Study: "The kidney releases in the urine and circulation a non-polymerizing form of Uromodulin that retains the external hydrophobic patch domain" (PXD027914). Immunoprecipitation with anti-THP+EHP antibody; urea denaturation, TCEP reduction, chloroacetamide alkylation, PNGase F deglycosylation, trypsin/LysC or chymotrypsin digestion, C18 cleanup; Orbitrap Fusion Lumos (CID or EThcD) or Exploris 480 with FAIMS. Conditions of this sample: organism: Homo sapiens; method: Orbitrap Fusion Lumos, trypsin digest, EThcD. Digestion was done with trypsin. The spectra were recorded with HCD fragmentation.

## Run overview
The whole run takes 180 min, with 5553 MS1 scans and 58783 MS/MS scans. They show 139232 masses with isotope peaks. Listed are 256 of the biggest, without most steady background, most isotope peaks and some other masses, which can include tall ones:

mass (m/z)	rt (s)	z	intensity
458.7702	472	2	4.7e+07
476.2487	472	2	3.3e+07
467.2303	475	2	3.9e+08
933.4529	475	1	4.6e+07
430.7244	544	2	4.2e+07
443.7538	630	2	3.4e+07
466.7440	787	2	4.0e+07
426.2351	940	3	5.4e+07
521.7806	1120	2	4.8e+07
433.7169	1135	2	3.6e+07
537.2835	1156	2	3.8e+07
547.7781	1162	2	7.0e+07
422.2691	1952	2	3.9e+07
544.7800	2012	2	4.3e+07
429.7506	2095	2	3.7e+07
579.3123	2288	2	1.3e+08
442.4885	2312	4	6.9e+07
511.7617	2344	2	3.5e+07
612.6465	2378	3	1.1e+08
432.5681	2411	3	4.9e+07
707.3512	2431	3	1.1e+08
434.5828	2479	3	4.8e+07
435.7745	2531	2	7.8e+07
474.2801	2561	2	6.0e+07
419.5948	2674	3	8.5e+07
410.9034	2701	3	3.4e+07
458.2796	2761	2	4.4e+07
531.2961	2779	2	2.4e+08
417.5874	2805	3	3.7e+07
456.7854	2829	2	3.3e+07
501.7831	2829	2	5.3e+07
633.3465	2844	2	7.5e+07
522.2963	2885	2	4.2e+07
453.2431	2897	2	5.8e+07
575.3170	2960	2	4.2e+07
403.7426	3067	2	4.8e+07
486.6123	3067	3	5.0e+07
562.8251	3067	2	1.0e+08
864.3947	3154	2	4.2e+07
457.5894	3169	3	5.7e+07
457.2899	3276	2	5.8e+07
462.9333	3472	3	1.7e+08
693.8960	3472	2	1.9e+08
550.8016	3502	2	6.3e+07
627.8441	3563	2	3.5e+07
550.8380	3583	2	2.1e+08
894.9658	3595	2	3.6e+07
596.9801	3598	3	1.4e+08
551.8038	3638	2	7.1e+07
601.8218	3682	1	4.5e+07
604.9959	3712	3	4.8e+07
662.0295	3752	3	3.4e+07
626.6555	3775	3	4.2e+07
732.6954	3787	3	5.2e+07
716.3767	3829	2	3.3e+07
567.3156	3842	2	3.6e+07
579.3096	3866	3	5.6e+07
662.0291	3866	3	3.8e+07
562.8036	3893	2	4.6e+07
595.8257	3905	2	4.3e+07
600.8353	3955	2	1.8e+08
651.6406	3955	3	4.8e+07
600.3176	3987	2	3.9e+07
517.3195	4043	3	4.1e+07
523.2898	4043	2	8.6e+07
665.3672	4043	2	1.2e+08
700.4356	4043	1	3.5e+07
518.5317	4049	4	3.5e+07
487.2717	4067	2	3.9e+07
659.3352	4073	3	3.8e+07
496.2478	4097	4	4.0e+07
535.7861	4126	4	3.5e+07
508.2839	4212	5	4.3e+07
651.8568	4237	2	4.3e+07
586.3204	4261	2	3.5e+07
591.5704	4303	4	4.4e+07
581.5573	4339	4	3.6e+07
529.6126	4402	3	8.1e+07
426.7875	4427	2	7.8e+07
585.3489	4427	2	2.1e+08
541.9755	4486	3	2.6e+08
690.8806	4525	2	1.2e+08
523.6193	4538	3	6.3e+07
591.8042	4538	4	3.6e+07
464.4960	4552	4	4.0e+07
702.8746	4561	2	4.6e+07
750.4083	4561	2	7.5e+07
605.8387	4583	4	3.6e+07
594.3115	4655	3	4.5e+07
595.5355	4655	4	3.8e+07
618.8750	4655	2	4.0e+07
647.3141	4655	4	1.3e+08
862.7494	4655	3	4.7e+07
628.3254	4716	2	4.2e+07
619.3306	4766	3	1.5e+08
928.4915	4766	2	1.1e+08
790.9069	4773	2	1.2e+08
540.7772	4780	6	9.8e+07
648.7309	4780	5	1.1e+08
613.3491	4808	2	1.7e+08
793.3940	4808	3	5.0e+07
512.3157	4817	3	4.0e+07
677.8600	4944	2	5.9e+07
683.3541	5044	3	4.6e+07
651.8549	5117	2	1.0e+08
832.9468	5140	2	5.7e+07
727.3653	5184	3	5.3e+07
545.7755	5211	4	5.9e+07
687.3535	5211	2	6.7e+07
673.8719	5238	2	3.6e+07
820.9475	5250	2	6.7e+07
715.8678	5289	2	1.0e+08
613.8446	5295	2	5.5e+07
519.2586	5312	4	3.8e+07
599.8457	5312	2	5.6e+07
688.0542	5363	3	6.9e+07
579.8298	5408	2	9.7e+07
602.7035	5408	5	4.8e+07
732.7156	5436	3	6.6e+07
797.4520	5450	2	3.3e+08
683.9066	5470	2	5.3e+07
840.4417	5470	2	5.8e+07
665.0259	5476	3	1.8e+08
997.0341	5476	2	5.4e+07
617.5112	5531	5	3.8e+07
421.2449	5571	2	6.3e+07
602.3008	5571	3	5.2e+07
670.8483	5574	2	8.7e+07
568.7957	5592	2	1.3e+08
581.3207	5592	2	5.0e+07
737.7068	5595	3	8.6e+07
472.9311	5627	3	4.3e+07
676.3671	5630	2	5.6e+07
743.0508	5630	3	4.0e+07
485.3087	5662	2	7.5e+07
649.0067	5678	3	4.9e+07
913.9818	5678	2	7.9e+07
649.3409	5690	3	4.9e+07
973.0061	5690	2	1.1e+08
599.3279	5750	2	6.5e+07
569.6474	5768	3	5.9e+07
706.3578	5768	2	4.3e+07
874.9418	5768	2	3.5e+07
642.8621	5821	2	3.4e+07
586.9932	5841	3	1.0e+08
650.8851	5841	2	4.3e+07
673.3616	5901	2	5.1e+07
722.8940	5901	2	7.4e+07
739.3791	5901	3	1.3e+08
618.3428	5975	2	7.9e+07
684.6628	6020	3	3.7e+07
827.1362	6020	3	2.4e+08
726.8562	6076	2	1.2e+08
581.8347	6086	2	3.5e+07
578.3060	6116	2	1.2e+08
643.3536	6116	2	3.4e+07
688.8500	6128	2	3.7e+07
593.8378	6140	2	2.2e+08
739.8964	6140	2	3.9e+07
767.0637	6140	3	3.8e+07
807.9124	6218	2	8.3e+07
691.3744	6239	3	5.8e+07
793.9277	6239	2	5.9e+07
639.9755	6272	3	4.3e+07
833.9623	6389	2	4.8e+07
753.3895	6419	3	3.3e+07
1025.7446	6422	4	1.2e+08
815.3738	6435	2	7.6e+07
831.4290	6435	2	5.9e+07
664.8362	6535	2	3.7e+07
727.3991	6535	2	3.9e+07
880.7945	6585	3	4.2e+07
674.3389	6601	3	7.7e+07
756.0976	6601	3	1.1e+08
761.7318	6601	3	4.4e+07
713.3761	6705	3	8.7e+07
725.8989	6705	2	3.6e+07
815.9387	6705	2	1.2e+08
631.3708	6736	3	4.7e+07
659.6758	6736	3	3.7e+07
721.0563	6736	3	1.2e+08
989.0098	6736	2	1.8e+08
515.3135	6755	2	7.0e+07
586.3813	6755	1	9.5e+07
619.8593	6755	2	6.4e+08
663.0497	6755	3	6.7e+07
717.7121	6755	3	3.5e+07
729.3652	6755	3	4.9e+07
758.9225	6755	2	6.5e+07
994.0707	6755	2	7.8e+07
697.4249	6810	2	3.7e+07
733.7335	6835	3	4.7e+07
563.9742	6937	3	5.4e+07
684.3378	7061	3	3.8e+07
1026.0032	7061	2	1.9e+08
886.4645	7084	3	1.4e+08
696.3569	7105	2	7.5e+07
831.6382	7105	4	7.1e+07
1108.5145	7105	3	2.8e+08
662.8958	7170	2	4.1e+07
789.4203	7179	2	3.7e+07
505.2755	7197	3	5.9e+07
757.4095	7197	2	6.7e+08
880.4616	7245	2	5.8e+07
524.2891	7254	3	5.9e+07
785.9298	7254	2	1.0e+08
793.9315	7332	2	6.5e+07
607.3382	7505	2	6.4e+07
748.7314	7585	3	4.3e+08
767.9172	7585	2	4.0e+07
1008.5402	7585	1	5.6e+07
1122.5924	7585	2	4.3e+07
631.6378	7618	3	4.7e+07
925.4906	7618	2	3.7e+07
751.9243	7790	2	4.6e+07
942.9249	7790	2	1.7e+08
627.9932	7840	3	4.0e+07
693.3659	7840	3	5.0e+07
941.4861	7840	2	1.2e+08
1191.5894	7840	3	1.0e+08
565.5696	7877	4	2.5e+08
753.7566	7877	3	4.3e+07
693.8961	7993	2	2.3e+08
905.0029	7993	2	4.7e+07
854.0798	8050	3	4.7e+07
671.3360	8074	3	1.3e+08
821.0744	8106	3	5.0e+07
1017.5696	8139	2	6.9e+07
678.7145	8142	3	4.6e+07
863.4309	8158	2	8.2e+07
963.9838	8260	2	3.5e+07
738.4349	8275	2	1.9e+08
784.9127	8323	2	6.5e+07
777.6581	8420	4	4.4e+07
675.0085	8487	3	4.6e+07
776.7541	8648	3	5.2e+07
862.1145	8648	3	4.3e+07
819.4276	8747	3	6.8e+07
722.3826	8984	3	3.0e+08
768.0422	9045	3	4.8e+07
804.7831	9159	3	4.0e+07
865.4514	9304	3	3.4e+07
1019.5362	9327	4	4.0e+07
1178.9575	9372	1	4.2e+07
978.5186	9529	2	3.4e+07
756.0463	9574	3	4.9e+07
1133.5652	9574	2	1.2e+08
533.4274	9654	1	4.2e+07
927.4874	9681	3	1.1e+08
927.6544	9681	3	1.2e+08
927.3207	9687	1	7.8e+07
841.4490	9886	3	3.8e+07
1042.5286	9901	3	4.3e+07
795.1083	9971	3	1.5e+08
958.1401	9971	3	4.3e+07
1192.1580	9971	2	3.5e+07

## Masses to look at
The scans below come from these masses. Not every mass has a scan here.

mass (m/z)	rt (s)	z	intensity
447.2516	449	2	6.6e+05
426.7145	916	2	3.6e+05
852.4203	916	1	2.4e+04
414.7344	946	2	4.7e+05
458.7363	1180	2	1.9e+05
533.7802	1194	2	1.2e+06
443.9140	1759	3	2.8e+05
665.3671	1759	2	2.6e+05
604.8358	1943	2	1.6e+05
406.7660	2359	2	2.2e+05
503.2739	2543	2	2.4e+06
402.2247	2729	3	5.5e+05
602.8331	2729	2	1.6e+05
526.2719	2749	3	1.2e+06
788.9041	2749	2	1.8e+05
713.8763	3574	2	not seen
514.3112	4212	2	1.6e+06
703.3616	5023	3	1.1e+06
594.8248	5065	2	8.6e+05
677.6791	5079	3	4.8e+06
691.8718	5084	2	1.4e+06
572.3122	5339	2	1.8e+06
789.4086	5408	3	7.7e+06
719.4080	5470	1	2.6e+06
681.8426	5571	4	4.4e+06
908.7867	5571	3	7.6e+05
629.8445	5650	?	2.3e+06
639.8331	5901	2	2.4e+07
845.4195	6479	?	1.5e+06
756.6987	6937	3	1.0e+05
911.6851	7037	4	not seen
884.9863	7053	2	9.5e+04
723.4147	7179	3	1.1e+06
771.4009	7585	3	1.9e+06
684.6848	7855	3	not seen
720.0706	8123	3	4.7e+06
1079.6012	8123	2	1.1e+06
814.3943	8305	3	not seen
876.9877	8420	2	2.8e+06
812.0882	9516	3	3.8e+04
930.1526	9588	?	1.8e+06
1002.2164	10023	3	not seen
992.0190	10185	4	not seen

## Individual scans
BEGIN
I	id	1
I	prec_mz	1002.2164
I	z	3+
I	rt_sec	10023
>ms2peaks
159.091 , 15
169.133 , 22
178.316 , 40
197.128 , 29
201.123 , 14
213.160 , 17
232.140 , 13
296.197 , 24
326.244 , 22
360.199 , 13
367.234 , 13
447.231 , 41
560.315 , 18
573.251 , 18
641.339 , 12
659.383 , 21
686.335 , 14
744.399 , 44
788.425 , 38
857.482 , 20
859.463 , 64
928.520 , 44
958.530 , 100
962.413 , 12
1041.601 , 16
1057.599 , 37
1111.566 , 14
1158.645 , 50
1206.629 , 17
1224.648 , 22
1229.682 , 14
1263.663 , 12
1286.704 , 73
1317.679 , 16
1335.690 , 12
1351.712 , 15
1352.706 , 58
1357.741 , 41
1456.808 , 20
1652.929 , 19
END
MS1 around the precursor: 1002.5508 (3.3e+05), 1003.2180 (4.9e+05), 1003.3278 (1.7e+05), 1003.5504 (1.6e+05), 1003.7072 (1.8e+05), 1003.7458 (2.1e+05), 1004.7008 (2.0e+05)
Peak annotations:
169.133,internal PV-CO
197.128,internal PV
201.123,internal TV
213.160,b2
232.140,y2
296.197,internal PVV
326.244,b3
360.199,y3
367.234,internal APVV
447.231,y4
560.315,y5
659.383,y6
788.425,y7
859.463,y8
958.530,y9
1057.599,y10
1111.566,b11
1158.645,y11
1206.629,b12-H2O
1224.648,b12
1229.682,y12
1263.663,b13-H2O
1286.704,y13
1335.690,b14-NH3
1352.706,b14
1357.741,y14
1456.808,y15
1652.929,y17
Best candidate: VLLVAN[Deamidated]GDDVNIGAPVVAGATVVAEVISQGR [0.75] / VLLVANGDDVN[Deamidated]IGAPVVAGATVVAEVISQGR [0.20]

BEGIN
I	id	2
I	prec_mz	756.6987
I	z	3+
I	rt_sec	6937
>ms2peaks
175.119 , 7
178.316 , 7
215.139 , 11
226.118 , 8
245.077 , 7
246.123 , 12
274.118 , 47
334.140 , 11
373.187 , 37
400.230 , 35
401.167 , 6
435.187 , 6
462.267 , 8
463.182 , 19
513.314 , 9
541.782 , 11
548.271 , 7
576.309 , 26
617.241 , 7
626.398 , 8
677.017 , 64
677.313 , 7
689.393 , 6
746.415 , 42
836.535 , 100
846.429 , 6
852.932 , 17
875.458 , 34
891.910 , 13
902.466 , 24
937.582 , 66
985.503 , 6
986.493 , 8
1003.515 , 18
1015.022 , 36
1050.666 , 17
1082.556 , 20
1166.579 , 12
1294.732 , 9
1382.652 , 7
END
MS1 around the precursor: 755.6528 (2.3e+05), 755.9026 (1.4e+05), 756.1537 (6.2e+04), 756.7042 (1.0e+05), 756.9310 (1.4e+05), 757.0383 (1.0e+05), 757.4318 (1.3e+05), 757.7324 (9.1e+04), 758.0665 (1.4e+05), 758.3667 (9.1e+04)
Peak annotations:
175.119,y1
246.123,a2
274.118,b2
373.187,b3
401.167,internal PSSE
462.267,y4
576.309,y5
617.241,internal PSSESE
689.393,y6
746.415,y7
875.458,y8
891.910,y16^2
985.503,y9-H2O
986.493,y9-NH3
1003.515,y9
1166.579,y10
1382.652,y12
Best candidate: SWVLPSSESEYQEGINSLSR [0.99]
Likely also present: FADEITPILIPQR [z=2] - b3 334.140, y3 400.230, b4 463.182, y4 513.314, y5 626.398, b6 677.313, y7 836.535, y8 937.582, y9 1050.666, y11 1294.732

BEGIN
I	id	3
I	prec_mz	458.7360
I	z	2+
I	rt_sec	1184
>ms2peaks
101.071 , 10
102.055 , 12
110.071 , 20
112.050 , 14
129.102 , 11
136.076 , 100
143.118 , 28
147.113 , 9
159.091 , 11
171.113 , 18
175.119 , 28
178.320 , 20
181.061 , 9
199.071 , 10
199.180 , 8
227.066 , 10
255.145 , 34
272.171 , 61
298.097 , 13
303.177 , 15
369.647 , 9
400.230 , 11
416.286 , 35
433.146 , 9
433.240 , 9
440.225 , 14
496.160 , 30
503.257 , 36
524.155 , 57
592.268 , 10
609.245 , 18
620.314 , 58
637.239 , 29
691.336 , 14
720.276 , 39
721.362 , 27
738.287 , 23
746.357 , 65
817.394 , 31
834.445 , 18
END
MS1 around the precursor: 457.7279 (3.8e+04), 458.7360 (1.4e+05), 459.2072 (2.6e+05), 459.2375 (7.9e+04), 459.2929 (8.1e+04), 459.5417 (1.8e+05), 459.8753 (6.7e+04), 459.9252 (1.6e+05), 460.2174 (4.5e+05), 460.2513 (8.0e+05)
Peak annotations:
101.071,imm. Q
102.055,imm. E
143.118,a2
159.091,imm. W
171.113,b2
175.119,y1
303.177,y2
503.257,y4
746.357,y6
817.394,y7
Best candidate: VAGWAEQR [0.99]
Likely also present: EDC[Carbamidomethyl]HLTYGQPR [z=3] - y2 272.171, y3 400.230, y5 620.314, y6 721.362, y7 834.445

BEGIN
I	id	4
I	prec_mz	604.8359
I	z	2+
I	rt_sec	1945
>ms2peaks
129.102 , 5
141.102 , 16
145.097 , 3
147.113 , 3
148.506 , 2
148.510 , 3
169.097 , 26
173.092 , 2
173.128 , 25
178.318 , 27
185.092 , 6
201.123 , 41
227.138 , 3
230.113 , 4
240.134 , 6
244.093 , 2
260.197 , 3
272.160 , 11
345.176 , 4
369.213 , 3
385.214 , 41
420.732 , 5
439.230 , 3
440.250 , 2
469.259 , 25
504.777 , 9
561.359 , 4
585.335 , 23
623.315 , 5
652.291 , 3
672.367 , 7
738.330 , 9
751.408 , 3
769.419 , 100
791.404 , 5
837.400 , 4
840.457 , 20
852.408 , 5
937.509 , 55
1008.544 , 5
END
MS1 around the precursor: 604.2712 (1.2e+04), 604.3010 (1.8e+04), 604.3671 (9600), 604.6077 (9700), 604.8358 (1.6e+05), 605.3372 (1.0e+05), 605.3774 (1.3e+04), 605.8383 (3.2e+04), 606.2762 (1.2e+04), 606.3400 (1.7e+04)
Peak annotations:
129.102,y1-H2O
141.102,internal AP-CO
147.113,y1
169.097,internal AP
173.128,a2
185.092,internal PS
201.123,b2
240.134,internal APA
272.160,b3
369.213,b4
385.214,y7^2
420.732,y8^2
439.230,internal PQNV
440.250,b5
469.259,y9^2
504.777,y10^2
585.335,y5
623.315,internal PSPQNV
672.367,y6
751.408,y7-H2O
769.419,y7
840.457,y8
937.509,y9
1008.544,y10
Best candidate: SLAPAPSPQNVK [0.99]

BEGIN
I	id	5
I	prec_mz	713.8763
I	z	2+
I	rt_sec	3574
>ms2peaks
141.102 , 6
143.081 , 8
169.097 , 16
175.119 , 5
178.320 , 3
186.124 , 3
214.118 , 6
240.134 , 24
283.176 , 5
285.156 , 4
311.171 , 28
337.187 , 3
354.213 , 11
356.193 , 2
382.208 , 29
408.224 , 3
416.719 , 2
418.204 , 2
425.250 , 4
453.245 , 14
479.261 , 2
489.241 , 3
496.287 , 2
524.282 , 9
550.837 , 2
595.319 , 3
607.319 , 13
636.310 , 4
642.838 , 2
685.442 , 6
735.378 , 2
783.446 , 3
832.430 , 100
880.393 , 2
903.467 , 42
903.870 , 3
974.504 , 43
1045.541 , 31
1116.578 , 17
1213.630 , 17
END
Peak annotations:
141.102,internal AP-CO
143.081,b2
169.097,internal AP
175.119,y1
186.124,a3
214.118,b3
240.134,internal AAP
283.176,a4
285.156,internal AAAA
311.171,b4
354.213,a5
382.208,b5
416.719,y8^2
418.204,y4
425.250,a6
453.245,b6
479.261,internal PAAAAP
489.241,y5
496.287,a7
524.282,b7
595.319,b8
607.319,y13^2
636.310,y6
642.838,y14^2
735.378,y7
832.430,y8
903.467,y9
974.504,y10
1045.541,y11
1116.578,y12
1213.630,y13
Best candidate: AAAPAAAAPVFAAGDR [0.99]

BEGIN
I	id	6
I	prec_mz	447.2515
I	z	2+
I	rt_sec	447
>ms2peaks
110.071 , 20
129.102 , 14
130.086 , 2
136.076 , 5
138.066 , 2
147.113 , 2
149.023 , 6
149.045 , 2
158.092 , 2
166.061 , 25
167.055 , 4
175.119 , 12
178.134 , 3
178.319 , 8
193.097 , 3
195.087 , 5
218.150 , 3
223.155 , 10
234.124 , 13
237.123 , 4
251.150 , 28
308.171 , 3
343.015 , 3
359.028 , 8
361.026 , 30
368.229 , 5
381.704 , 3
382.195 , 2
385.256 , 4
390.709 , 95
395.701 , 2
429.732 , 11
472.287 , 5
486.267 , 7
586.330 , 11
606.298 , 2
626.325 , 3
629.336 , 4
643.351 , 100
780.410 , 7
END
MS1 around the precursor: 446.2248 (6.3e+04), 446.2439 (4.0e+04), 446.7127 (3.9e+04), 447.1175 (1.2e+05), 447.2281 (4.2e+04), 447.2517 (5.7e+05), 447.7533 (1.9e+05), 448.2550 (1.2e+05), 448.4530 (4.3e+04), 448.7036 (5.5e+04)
Peak annotations:
110.071,imm. H
158.092,y1-NH3
175.119,y1
195.087,internal HG
223.155,a2
251.150,b2
308.171,b3
368.229,y3-NH3
381.704,y7-H2O^2
382.195,y7-NH3^2
385.256,y3
390.709,y7^2
472.287,y4
586.330,y5
606.298,b6
626.325,y6-NH3
643.351,y6
780.410,y7
Best candidate: IHGNSPIR [0.75] / IHGNSPLR [0.25]

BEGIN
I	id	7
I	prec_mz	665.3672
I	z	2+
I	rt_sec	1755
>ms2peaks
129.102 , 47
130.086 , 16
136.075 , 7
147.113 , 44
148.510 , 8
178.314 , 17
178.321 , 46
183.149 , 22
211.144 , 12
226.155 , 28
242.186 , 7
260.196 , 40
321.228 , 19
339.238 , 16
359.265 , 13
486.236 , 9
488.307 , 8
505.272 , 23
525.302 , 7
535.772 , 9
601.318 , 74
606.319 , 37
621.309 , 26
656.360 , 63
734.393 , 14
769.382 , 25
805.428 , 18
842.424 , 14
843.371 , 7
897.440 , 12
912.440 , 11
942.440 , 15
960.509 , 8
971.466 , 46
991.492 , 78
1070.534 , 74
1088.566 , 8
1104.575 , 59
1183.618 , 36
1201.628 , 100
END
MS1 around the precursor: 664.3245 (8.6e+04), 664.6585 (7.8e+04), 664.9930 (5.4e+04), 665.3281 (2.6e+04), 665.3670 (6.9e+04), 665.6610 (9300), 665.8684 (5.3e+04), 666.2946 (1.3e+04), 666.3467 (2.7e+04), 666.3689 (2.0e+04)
Peak annotations:
129.102,y1-H2O
130.086,y1-NH3
147.113,y1
183.149,internal PL-CO
211.144,internal PL
226.155,b2
242.186,y2-H2O
260.196,y2
321.228,b3-H2O
339.238,b3
359.265,y3
486.236,b9^2
488.307,y4
525.302,b5
535.772,b10^2
601.318,y11^2
656.360,p-H2O^2
805.428,y7
842.424,b8
971.466,b9
991.492,y9
1070.534,b10
1104.575,y10
1183.618,b11
1201.628,y11
Best candidate: KPLGESTEEVLK [0.99]

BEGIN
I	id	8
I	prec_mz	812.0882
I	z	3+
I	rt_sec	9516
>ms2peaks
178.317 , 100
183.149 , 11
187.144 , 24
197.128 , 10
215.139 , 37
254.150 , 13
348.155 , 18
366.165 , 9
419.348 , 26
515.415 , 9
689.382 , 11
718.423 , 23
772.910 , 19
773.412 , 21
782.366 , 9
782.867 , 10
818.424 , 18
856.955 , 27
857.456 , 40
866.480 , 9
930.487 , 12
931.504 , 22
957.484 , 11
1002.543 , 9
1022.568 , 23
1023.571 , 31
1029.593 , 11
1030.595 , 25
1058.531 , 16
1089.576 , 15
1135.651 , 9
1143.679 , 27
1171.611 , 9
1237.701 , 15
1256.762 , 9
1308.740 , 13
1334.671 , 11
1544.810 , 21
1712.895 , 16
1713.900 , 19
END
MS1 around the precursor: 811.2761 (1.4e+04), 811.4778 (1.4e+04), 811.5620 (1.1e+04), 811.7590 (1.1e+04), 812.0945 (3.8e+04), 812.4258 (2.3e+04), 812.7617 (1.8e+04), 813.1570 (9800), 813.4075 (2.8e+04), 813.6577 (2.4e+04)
Peak annotations:
187.144,a2
197.128,b2-H2O
215.139,b2
254.150,b3-H2O
772.910,y12^2
773.412,y12^2 13C
856.955,y14^2
857.456,y14^2 13C
930.487,y15^2
957.484,y7
1058.531,y8
1171.611,y9
1334.671,y10
1544.810,y12
1712.895,y14
1713.900,y14 13C
Best candidate: LTGSGASFPAPIYLTWFKDFSK picked at isotope +1 [0.90]

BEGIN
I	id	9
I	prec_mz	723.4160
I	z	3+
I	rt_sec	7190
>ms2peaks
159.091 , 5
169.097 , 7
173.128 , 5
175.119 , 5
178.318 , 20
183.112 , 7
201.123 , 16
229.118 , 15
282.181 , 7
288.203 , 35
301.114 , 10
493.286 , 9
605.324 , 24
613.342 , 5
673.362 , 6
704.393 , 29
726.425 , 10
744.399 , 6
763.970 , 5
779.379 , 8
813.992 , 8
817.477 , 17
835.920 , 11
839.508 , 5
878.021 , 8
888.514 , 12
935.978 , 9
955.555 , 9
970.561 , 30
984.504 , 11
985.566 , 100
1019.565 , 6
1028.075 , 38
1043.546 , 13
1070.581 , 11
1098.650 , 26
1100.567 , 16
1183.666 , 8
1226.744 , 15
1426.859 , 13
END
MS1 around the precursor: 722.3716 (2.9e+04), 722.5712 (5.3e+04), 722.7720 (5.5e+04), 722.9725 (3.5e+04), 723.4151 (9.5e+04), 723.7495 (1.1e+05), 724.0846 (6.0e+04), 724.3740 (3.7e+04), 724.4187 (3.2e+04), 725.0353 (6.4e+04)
Peak annotations:
169.097,internal PA
175.119,y1
201.123,a2
229.118,b2
282.181,internal LPA
288.203,y2
301.114,internal DGGA
493.286,y9^2
605.324,y5
704.393,y6
813.992,y15^2
817.477,y7
878.021,y16^2
888.514,y8
970.561,y19^2
985.566,y9
1019.565,y20-NH3^2
1028.075,y20^2
1070.581,b11
1098.650,y10
1183.666,b12
1226.744,y11
1426.859,y13
Best candidate: IDGGAQTVSLKLPAIVTTDLR [0.99]

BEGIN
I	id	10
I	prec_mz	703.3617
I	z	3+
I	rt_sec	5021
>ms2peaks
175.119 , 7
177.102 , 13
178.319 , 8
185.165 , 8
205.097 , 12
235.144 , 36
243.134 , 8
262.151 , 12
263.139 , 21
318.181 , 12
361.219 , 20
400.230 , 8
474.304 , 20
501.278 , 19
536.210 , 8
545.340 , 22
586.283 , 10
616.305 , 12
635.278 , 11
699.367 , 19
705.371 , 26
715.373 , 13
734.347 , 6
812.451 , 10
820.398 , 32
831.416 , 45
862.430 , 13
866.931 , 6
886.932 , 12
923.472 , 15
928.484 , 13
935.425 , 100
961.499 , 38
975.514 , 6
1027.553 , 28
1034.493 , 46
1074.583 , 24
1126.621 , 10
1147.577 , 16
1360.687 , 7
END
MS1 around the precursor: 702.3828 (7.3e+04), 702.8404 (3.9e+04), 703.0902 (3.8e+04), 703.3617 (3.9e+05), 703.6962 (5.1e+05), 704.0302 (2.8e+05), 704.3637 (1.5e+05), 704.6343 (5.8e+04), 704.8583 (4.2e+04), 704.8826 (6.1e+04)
Peak annotations:
175.119,y1
235.144,a2
262.151,y2
263.139,b2
361.219,y3
474.304,y4
545.340,y5
705.371,y6
820.398,y7
862.430,b8
866.931,y16^2
923.472,y17^2
935.425,y8
961.499,b9
1034.493,y9
1074.583,b10
1147.577,y10
1360.687,y13
Best candidate: VYIDKEGGVLVDDC[Carbamidomethyl]AIVSR [0.99]

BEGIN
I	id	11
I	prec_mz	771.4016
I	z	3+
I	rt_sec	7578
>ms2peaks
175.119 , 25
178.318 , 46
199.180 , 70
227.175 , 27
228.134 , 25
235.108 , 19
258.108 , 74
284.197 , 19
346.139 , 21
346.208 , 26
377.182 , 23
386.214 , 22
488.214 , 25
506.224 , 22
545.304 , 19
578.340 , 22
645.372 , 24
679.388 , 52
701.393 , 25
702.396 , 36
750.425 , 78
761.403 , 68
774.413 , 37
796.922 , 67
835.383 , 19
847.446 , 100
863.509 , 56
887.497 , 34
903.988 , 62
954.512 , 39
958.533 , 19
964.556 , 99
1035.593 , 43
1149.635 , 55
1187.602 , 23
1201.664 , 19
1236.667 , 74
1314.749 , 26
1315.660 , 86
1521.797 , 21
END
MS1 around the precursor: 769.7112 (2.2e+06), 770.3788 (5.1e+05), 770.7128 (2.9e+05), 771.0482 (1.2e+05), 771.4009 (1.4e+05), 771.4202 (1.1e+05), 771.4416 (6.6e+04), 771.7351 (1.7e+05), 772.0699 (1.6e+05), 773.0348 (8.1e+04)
Peak annotations:
175.119,y1
258.108,b3
377.182,internal TFAG
488.214,b5-H2O
506.224,b5
578.340,y5
679.388,y6
750.425,y7
761.403,y15^2
796.922,y16^2
847.446,y17^2
863.509,y8
903.988,y18^2
954.512,y19^2
964.556,y9
1035.593,y10
1149.635,y11
1236.667,y12
1521.797,y15
Best candidate: AADFTLTAGDLSNATLATFAGKR [0.99]

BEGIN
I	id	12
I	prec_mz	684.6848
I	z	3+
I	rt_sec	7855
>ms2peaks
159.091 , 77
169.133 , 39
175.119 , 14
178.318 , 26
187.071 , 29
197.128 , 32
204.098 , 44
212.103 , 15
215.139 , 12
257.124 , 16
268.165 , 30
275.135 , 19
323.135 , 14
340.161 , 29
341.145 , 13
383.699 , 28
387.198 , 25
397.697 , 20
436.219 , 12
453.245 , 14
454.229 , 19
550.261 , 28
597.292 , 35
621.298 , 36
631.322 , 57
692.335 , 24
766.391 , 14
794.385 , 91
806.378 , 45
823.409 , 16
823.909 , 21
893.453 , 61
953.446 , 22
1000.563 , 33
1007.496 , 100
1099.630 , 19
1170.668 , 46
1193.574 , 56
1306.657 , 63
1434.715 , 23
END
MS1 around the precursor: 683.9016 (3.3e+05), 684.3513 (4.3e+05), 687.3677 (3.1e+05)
Peak annotations: no ion series assigned
Best candidate: unassigned

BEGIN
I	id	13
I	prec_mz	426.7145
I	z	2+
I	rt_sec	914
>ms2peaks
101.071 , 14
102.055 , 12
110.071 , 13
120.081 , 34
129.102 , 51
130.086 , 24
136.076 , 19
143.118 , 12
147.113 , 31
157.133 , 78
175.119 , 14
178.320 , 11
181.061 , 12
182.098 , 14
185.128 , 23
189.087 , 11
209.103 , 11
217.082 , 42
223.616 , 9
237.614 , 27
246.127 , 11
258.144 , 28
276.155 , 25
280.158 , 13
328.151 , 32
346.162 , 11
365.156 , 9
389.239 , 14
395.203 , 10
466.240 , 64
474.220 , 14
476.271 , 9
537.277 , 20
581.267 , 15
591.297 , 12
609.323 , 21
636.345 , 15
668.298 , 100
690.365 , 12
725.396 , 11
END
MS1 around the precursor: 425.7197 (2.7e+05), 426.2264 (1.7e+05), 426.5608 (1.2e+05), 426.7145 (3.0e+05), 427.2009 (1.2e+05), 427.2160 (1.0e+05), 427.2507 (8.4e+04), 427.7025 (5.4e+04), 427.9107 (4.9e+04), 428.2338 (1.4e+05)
Peak annotations:
136.076,imm. Y
157.133,a2
175.119,y1
185.128,b2
395.203,y3
466.240,y4
581.267,y5
668.298,y6
Best candidate: ALSDAGYR [0.90]

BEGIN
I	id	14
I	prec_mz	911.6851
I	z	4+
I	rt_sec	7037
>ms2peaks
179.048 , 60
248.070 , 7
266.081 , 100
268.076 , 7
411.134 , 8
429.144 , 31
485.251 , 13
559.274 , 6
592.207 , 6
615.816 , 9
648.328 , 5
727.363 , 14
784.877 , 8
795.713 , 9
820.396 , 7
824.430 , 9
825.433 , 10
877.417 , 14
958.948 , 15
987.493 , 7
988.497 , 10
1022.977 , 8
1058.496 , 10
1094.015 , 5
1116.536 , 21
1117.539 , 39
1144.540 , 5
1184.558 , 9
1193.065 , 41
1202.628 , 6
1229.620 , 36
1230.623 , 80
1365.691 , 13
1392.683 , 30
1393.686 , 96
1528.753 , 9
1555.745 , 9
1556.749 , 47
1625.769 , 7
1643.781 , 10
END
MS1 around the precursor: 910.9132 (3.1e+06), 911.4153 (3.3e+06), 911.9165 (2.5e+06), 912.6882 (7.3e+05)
Peak annotations:
648.328,y11^2
727.363,y13^2
784.877,y14^2
795.713,y22^3
820.396,y15^2
877.417,y16^2
958.948,y17^2
1022.977,y18^2
1058.496,y19^2
1094.015,y20^2
1144.540,y21^2
1184.558,y22-NH3^2
1193.065,y22^2
1528.753,b16
Best candidate: GSNQGGVFDLGNLPTAAQYNADGTPNSGVYYRPSR [0.90]
Likely also present: TFVHPLEYELYYSC[Carbamidomethyl] [z=2] - y1 179.048, y2 266.081, y3 429.144, b4 485.251, y4 592.207, b7 824.430, b8 987.493, b9 1116.536, b10 1229.620, b11 1392.683, b12 1555.745

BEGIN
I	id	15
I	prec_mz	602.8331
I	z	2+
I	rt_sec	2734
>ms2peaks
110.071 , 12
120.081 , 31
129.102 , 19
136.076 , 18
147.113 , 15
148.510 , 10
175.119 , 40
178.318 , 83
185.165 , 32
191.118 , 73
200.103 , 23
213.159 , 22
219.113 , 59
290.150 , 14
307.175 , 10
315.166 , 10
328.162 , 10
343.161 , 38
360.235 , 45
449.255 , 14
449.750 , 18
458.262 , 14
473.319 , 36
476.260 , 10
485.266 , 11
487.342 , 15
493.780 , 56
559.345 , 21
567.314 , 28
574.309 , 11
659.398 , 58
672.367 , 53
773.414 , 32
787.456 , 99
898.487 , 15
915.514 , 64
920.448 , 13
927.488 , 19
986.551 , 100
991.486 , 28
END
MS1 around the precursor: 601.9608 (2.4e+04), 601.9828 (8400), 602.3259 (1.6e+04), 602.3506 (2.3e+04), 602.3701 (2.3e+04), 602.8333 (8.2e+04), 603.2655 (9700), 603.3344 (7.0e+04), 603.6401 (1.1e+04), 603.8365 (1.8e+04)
Peak annotations:
120.081,imm. F
175.119,y1
191.118,a2
200.103,internal AQ
219.113,b2
290.150,b3
328.162,internal AQQ
360.235,y3
449.750,y7-NH3^2
458.262,y7^2
473.319,y4
485.266,y8-NH3^2
493.780,y8^2
567.314,y9^2
659.398,y5
787.456,y6
898.487,y7-NH3
915.514,y7
986.551,y8
Best candidate: AFAQQWLGKR [0.99]

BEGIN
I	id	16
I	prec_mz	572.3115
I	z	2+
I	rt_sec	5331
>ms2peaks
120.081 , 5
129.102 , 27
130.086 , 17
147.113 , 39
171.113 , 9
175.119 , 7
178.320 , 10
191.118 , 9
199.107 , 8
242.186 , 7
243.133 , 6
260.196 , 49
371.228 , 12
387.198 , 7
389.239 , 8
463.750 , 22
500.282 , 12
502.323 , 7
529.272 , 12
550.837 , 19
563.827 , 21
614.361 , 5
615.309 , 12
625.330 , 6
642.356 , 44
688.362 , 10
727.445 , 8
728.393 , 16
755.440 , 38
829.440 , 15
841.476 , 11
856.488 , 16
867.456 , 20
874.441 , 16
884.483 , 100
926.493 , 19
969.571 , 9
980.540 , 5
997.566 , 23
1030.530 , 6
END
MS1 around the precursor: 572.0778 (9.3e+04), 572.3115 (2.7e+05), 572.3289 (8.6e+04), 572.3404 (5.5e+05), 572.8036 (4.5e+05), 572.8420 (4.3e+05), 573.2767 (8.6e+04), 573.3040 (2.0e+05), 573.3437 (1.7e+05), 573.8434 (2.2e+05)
Peak annotations:
171.113,b2
175.119,y1
242.186,a3
688.362,y6
874.441,y7
1030.530,y9
Best candidate: LGVWDGIVER [0.90]

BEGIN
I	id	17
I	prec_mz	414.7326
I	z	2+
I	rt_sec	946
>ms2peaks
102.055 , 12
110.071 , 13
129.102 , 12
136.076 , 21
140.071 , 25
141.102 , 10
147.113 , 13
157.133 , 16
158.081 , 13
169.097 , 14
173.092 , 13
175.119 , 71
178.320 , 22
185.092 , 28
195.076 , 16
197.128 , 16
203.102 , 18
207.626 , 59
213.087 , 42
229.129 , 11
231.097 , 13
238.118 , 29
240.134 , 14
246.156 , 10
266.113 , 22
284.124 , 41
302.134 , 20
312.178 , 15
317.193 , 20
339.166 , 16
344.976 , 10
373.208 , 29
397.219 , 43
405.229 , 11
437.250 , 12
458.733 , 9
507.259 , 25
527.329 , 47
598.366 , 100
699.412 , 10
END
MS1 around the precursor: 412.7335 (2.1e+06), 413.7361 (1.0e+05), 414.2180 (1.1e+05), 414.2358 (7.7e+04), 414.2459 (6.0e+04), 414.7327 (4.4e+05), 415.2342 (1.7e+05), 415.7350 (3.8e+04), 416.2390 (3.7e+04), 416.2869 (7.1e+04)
Peak annotations:
102.055,a1
141.102,internal PA-CO
169.097,internal PA
173.092,internal TA
175.119,y1
203.102,a2
207.626,y4^2
213.087,b2-H2O
229.129,y2-NH3
231.097,b2
240.134,internal PAA
246.156,y2
284.124,b3-H2O
302.134,b3
317.193,y3
397.219,y4-NH3
527.329,y5
598.366,y6
699.412,y7
Best candidate: ETALPAAR [0.99]

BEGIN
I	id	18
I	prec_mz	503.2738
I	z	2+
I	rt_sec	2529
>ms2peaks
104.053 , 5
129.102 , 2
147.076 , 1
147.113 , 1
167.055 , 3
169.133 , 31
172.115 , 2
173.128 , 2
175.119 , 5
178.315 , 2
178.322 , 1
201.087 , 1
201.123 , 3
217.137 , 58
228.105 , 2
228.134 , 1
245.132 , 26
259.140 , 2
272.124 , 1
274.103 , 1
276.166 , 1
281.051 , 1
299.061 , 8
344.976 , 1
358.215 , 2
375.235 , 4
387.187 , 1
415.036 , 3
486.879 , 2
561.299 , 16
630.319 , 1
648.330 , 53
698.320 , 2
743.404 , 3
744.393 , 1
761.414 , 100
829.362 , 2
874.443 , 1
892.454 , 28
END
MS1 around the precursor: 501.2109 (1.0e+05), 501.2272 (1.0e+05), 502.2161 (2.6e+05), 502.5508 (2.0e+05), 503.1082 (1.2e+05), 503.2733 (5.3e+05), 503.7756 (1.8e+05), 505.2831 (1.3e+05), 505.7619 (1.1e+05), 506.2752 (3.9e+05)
Peak annotations:
104.053,imm. M
173.128,internal LS-CO
175.119,y1
201.123,internal LS
217.137,a2
245.132,b2
259.140,y2-NH3
274.103,internal SGE
276.166,y2
358.215,b3
375.235,y3
387.187,internal LSGE
561.299,y5
630.319,y6-H2O
648.330,y6
743.404,y7-H2O
744.393,y7-NH3
761.414,y7
874.443,y8-H2O
892.454,y8
Best candidate: IMLSGEVTR [0.99]

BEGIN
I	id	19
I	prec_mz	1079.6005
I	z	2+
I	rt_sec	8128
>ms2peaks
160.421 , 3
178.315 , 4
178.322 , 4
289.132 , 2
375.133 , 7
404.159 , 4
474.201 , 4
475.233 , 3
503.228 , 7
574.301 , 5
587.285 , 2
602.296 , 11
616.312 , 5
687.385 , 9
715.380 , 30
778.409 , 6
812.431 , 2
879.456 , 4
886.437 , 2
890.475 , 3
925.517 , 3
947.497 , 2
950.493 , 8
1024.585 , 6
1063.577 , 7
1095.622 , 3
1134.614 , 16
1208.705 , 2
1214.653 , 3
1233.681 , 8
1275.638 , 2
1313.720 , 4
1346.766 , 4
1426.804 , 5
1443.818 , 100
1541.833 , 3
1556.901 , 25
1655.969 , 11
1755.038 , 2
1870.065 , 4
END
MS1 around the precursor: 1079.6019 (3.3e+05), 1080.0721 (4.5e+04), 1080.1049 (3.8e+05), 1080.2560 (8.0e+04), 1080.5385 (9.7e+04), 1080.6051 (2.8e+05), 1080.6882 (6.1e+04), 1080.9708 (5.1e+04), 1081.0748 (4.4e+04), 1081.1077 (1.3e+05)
Peak annotations:
289.132,b2
375.133,internal C[Carbamidomethyl]DV
404.159,b3
474.201,internal C[Carbamidomethyl]DVV
475.233,a4
503.228,b4
574.301,a5
602.296,b5
687.385,a6
715.380,b6
778.409,y6
812.431,b7
879.456,y7
925.517,b8
950.493,y8
1024.585,b9
1063.577,y9
1095.622,b10
1134.614,y10
1208.705,b11
1233.681,y11
1346.766,y12
1426.804,y13-NH3
1443.818,y13
1556.901,y14
1655.969,y15
1755.038,y16
1870.065,y17
Best candidate: KC[Carbamidomethyl]DVVLPLVAIATPIEYTR [0.99]

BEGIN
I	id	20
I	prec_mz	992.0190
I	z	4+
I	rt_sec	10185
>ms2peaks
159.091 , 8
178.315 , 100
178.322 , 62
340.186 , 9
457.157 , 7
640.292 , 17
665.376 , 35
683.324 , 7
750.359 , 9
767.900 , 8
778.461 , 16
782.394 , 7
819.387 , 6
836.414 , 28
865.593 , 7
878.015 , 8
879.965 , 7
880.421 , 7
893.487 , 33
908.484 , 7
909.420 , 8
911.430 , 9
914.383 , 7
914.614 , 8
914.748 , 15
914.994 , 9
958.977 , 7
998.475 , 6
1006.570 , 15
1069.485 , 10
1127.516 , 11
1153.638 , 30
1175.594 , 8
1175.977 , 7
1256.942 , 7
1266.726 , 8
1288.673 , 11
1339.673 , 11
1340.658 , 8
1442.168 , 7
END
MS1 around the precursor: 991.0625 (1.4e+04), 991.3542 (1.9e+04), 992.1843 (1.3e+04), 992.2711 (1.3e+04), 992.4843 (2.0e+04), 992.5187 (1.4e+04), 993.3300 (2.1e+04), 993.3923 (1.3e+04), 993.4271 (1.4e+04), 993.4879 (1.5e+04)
Peak annotations:
340.186,internal PLE
457.157,internal PDED
640.292,b6
665.376,y5
683.324,internal PDEDLL
778.461,y6
819.387,b8-NH3
836.414,b8
893.487,y7
1006.570,y8
1153.638,y9
1175.594,b11
1266.726,y10
1288.673,b12
Best candidate: EANEPVPVPLELPDEDLLVEIEEQLFIDIPFVFR picked at isotope +1 [0.90]

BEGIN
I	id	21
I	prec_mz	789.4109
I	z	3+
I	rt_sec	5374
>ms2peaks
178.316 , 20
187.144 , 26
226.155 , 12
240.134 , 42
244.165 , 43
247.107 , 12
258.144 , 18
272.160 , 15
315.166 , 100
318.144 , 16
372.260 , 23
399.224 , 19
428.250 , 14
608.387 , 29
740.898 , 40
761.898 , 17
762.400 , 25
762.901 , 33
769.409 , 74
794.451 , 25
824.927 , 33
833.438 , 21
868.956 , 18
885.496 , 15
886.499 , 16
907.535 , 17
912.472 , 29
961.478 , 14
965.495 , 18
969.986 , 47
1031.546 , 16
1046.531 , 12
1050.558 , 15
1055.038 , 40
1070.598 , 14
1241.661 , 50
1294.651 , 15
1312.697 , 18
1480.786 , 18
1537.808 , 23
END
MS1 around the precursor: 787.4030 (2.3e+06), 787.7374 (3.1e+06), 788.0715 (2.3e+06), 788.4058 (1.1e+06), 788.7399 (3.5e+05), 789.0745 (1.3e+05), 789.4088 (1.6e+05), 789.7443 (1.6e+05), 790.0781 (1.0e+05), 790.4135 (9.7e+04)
Peak annotations:
226.155,y2-H2O
240.134,b2-H2O
244.165,y2
258.144,b2
315.166,b3
372.260,y3
399.224,internal IGLD
428.250,b4
608.387,y5
740.898,y14^2
769.409,y15^2
794.451,y7
824.927,y16-NH3^2
833.438,y16^2
868.956,y17^2
907.535,y8
912.472,y18^2
961.478,y19-NH3^2
969.986,y19^2
1046.531,y21-NH3^2
1055.038,y21^2
1070.598,y9
1241.661,y11
1312.697,y12
1480.786,y14
1537.808,y15
Best candidate: [Carbamyl]-TIGLDSAQGPAAGNYIADHVKPK [0.90]

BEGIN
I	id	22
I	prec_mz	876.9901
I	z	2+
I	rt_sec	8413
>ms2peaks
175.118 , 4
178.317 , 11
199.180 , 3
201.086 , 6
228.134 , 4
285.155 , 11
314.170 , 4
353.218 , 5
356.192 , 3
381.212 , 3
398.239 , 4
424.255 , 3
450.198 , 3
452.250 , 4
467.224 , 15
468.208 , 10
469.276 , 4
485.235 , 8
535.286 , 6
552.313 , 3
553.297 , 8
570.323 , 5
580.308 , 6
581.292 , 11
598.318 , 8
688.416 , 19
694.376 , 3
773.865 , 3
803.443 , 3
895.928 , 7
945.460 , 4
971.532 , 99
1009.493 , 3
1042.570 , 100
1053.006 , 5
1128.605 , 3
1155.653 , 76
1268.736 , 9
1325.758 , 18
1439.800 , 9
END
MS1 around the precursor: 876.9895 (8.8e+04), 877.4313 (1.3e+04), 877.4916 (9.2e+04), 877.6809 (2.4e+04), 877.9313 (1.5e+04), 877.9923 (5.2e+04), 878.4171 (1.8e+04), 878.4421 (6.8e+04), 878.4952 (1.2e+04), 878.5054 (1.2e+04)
Peak annotations:
175.118,y1
201.086,b2
228.134,internal LN
285.155,internal LNG
314.170,b3
353.218,internal IAPA
356.192,internal ALNG
398.239,internal LNGL
467.224,b5-H2O
468.208,b5-NH3
485.235,b5
570.323,a6
580.308,b6-H2O
581.292,b6-NH3
598.318,b6
688.416,y6
694.376,b7-NH3
803.443,y7
971.532,y9
1042.570,y10
1155.653,y11
1268.736,y12
1325.758,y13
1439.800,y14
Best candidate: EALNGLIAPADMGLIVR [0.99]

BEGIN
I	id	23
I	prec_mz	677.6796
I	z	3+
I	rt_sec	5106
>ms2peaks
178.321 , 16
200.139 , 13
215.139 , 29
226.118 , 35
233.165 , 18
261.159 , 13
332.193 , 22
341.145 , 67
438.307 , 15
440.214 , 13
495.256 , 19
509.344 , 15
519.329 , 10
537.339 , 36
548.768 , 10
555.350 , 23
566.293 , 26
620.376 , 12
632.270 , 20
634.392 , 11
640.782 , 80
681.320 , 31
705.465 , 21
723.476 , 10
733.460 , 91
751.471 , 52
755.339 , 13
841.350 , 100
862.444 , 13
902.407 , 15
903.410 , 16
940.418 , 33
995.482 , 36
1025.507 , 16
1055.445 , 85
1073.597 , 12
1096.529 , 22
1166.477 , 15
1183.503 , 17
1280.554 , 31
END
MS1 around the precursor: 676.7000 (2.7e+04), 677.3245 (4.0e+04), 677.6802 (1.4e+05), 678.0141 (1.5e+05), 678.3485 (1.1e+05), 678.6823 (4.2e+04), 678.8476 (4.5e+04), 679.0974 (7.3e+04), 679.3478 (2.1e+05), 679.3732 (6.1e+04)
Peak annotations:
200.139,y2-H2O
215.139,a2
226.118,internal PQ
332.193,y4
341.145,internal PQD
438.307,internal KLPV
440.214,internal VPQD
495.256,y5
537.339,b5-H2O
555.350,b5
566.293,y6
632.270,y12-NH3^2
634.392,b6-H2O
640.782,y12^2
681.320,y7
723.476,a7
733.460,b7-H2O
751.471,b7
841.350,y8
940.418,y9
1055.445,y10
1073.597,b10-H2O
1166.477,y11-NH3
1183.503,y11
1280.554,y12
Best candidate: ELAKLPVPQDVC[Carbamidomethyl]DAYGGAK [0.99]

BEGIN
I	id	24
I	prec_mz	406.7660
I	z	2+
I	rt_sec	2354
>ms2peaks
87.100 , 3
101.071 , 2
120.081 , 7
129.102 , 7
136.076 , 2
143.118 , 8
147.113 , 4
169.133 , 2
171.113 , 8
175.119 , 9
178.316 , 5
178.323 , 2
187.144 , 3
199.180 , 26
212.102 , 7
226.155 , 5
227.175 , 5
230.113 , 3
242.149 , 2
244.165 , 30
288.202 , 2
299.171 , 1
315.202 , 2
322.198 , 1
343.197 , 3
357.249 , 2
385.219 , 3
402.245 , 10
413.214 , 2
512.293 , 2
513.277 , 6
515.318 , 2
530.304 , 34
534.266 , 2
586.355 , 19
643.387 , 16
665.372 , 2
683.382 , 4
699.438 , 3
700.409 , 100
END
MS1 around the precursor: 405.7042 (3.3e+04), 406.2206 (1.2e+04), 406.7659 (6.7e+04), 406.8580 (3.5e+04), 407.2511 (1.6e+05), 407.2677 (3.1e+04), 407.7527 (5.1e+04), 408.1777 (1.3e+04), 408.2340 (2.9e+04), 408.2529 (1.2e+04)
Peak annotations:
129.102,y1-H2O
147.113,y1
199.180,a2
212.102,internal ASA-H2O
226.155,y2-H2O
227.175,b2
230.113,internal ASA
244.165,y2
343.197,internal IASA
357.249,y3
515.318,y5
586.355,y6
699.438,y7
Best candidate: LIASALPK [0.99]

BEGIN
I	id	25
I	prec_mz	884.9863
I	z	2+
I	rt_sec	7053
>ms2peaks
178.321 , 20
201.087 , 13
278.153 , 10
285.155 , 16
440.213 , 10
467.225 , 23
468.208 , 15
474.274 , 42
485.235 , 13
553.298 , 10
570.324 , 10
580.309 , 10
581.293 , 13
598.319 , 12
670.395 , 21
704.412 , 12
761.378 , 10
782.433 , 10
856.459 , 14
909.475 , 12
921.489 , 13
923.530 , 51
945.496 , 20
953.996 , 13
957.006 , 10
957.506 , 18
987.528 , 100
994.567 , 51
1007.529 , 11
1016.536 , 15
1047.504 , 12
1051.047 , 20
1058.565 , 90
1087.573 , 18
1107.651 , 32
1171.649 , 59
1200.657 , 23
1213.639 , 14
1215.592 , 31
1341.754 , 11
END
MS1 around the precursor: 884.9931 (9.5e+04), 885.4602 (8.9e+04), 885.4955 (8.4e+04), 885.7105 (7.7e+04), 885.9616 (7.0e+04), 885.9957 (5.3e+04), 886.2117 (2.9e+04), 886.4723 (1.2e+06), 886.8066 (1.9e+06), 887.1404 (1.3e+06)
Compared with scan 22, this peptide measures about 15.99 Da heavier. The peaks in common include scan 22's b2, b5 and b6. Moved by the same mass: scan 22's y6 to 704.412, y9 to 987.528, y10 to 1058.565, y11 to 1171.649, y13 to 1341.754.
Peak annotations:
201.087,b2
285.155,internal LNG
467.225,b5-H2O
468.208,b5-NH3
485.235,b5
570.324,a6
580.309,b6-H2O
581.293,b6-NH3
598.319,b6
704.412,y6
782.433,b8
923.530,y9-CH4SO
987.528,y9
994.567,y10-CH4SO
1058.565,y10
1107.651,y11-CH4SO
1171.649,y11
1341.754,y13
Best candidate: EALNGLIAPADM[Oxidation]GLIVR [0.90]
Likely also present: VRPGEKVPVDGSVLEGESAVDESMLTGEPVPVMK [z=4] - y2 278.153, y4 474.274, y6 670.395, y8 856.459, y9 957.506

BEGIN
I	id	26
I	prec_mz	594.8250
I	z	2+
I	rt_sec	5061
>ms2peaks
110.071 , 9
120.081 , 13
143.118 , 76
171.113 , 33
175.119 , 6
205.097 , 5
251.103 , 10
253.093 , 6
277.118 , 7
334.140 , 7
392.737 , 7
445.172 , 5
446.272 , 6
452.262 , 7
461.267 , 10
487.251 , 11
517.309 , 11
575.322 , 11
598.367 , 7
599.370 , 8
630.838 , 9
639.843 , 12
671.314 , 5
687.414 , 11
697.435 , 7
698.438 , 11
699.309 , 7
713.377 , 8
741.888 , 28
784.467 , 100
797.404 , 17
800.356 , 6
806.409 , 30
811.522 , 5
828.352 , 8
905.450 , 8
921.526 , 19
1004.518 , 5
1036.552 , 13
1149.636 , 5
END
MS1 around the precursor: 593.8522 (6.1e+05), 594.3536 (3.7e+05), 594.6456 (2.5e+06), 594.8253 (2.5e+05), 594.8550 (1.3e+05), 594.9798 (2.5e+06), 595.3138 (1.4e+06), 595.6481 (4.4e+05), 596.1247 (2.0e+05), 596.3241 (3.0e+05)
Peak annotations:
175.119,y1
905.450,y8
1004.518,y9
Best candidate: LAVDLNTMVGR [0.70]

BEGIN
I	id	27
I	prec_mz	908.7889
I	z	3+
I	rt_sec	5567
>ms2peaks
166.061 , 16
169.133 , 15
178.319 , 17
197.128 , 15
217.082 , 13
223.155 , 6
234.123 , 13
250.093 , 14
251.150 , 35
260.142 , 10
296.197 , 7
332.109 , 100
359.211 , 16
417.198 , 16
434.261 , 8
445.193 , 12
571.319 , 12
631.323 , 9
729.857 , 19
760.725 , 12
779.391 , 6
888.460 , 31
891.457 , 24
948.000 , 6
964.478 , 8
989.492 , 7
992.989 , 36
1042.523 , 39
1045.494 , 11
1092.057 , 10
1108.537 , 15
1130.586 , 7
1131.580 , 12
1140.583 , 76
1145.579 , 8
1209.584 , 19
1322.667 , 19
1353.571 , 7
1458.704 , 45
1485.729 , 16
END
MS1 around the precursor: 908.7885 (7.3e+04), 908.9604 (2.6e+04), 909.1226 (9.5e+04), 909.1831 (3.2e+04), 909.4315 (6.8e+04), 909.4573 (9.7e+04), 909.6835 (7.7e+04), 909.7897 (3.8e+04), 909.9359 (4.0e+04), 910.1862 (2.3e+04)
Peak annotations:
169.133,internal PV-CO
197.128,internal PV
217.082,b2
296.197,internal PVV
332.109,b3
417.198,a4
434.261,y4
445.193,b4
571.319,y5
779.391,b8-H2O
964.478,y17^2
992.989,y18^2
1042.523,y19^2
1092.057,y20^2
1108.537,y10
1131.580,y21-H2O^2
1140.583,y21^2
1209.584,y11
1322.667,y12
1485.729,y13
Best candidate: TDDLPVVGSQNLYLTGHDEVHSLSK [0.99]

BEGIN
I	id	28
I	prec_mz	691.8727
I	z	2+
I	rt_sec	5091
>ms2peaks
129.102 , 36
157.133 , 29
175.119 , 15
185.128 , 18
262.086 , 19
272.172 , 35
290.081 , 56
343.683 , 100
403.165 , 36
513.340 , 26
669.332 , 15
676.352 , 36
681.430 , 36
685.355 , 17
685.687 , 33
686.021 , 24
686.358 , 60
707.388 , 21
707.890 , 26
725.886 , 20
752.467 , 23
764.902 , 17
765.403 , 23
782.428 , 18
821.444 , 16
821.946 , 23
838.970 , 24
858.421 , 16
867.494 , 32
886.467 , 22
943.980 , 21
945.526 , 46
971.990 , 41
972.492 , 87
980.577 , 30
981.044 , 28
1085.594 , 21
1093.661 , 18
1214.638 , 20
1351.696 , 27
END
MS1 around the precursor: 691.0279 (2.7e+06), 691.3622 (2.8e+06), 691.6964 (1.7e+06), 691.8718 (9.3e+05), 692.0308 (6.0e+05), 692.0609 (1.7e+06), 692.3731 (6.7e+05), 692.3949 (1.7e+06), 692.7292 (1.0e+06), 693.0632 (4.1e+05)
Peak annotations:
129.102,y1-H2O
262.086,a2
290.081,b2
403.165,b3
513.340,y5
681.430,y7
752.467,y8
867.494,y9
980.577,y10
1093.661,y11
Best candidate: C[Carbamidomethyl]EILDAPAPVLGK [0.50] / C[Carbamidomethyl]ELLDAPAPVLGK [0.50]

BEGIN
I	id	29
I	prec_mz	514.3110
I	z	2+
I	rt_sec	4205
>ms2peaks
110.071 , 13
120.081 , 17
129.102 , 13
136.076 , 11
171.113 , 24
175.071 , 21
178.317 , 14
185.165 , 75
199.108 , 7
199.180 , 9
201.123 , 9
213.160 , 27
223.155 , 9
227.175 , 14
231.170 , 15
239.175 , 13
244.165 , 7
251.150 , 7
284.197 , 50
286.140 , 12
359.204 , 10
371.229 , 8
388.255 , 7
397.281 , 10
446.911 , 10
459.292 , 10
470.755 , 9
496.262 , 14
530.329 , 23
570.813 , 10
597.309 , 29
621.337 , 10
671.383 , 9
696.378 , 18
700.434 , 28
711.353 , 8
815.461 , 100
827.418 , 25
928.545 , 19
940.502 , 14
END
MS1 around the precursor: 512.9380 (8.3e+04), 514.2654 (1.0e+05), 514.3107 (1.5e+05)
Peak annotations:
129.102,y1-H2O
171.113,internal GL
185.165,a2
213.160,b2
286.140,internal LDG
371.229,y3-NH3
388.255,y3
459.292,y4
530.329,y5
700.434,y7
815.461,y8
928.545,y9
Best candidate: VLDGLAAQLK [0.99]

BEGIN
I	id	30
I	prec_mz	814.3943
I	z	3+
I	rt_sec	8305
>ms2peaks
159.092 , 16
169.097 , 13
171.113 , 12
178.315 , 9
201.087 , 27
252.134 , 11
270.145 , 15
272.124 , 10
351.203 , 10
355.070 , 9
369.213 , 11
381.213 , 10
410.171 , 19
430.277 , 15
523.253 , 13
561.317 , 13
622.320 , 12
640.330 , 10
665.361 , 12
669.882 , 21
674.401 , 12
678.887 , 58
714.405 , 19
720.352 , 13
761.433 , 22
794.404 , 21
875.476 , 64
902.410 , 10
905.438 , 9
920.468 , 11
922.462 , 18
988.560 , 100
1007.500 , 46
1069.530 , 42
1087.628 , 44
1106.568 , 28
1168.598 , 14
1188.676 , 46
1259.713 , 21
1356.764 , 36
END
Peak annotations:
159.092,imm. W
171.113,b2
381.213,y3
665.361,y6
794.404,y7
902.410,b9
905.438,y8-NH3
922.462,y8
1069.530,y9
1168.598,y10
Best candidate: AVLGDTEDTWGQVFQENGLAYK [0.90]
Likely also present: AEAPATVLNSLMGVVR [z=2] - b2 201.087, b3 272.124, y4 430.277, y5 561.317, b7 640.330, y6 674.401, y7 761.433, y8 875.476, y9 988.560, y10 1087.628, y11 1188.676, y12 1259.713, y13 1356.764

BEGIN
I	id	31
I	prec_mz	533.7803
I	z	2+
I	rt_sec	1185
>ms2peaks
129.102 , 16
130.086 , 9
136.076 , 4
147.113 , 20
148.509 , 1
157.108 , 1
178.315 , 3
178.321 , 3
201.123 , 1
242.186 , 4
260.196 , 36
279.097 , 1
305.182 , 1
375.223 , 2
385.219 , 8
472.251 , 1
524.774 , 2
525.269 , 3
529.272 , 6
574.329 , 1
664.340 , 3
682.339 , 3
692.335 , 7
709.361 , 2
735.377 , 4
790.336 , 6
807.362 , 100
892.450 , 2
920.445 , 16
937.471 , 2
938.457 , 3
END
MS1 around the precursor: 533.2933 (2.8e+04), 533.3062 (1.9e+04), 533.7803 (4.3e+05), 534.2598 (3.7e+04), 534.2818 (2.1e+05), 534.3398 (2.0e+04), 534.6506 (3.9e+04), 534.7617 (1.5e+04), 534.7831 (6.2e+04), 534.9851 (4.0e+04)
Peak annotations:
129.102,y1-H2O
130.086,y1-NH3
136.076,imm. Y
147.113,y1
242.186,y2-H2O
260.196,y2
279.097,internal YD
375.223,y3
385.219,b3
472.251,b4
524.774,p-H2O^2
525.269,p-NH3^2
529.272,b5
664.340,a6
682.339,y6
692.335,b6
790.336,b7-NH3
807.362,b7
892.450,a8
920.445,b8
Best candidate: RIDSGYDLK [0.99]

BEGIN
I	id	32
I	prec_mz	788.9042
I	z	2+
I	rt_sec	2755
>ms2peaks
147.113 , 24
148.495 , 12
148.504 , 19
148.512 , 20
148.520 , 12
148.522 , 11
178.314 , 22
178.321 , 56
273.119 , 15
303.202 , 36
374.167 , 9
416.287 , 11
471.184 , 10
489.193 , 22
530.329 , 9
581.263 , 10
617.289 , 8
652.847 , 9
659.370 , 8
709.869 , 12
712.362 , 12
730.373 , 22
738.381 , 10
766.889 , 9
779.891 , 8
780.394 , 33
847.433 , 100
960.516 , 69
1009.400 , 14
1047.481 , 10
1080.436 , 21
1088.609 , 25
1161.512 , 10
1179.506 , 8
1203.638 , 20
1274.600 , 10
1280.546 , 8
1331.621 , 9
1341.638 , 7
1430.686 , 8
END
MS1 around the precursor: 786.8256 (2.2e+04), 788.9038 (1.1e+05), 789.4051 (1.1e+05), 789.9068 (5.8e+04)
Peak annotations:
147.113,y1
273.119,b3
303.202,y3
374.167,b4
416.287,y4
471.184,b5-H2O
489.193,b5
530.329,y5
581.263,b11^2
617.289,b6
652.847,y12^2
659.370,y6
709.869,y13^2
712.362,b7-H2O
730.373,b7
738.381,y14^2
779.891,p-H2O^2
780.394,p-NH3^2
847.433,y8
960.516,y9
1047.481,b10
1088.609,y10
1161.512,b11
1203.638,y11
1274.600,b12
1331.621,b13
1430.686,b14
Best candidate: TGNTDKLGMENIGVK [0.99]
Likely also present: LLATVASC[Carbamidomethyl]DASDAQR [z=2] - y9 1009.400, y10 1080.436, y11 1179.506, y12 1280.546

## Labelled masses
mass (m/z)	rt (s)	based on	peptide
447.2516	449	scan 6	IHGNSPIR (I or L uncertain)
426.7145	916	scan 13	ALSDAGYR
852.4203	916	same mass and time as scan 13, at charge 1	ALSDAGYR
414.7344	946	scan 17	ETALPAAR
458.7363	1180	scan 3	VAGWAEQR
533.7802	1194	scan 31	RIDSGYDLK
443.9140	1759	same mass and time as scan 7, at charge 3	KPLGESTEEVLK
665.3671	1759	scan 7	KPLGESTEEVLK
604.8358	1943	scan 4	SLAPAPSPQNVK
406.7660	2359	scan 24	LIASALPK
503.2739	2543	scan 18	IMLSGEVTR
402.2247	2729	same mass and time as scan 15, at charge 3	AFAQQWLGKR
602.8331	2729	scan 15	AFAQQWLGKR
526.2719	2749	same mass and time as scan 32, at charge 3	TGNTDKLGMENIGVK
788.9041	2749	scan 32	TGNTDKLGMENIGVK
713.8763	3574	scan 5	AAAPAAAAPVFAAGDR
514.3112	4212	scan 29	VLDGLAAQLK
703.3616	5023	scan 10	VYIDKEGGVLVDDC[Carbamidomethyl]AIVSR
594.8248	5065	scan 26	LAVDLNTMVGR (uncertain)
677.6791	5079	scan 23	ELAKLPVPQDVC[Carbamidomethyl]DAYGGAK
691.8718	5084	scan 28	C[Carbamidomethyl]EILDAPAPVLGK (I or L uncertain)
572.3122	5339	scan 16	LGVWDGIVER
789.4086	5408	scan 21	[Carbamyl]-TIGLDSAQGPAAGNYIADHVKPK
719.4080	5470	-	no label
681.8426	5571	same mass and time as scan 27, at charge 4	TDDLPVVGSQNLYLTGHDEVHSLSK
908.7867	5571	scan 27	TDDLPVVGSQNLYLTGHDEVHSLSK
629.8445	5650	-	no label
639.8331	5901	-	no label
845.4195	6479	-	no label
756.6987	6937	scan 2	SWVLPSSESEYQEGINSLSR
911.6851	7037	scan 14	GSNQGGVFDLGNLPTAAQYNADGTPNSGVYYRPSR
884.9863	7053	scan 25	EALNGLIAPADM[Oxidation]GLIVR
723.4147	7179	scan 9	IDGGAQTVSLKLPAIVTTDLR
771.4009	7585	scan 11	AADFTLTAGDLSNATLATFAGKR
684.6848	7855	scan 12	no label
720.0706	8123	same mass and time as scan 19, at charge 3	KC[Carbamidomethyl]DVVLPLVAIATPIEYTR
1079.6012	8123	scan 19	KC[Carbamidomethyl]DVVLPLVAIATPIEYTR
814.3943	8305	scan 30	AVLGDTEDTWGQVFQENGLAYK
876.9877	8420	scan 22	EALNGLIAPADMGLIVR
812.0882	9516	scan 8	LTGSGASFPAPIYLTWFKDFSK picked at isotope +1
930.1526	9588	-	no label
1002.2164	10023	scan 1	VLLVAN[Deamidated]GDDVNIGAPVVAGATVVAEVISQGR (site uncertain)
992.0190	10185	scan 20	EANEPVPVPLELPDEDLLVEIEEQLFIDIPFVFR picked at isotope +1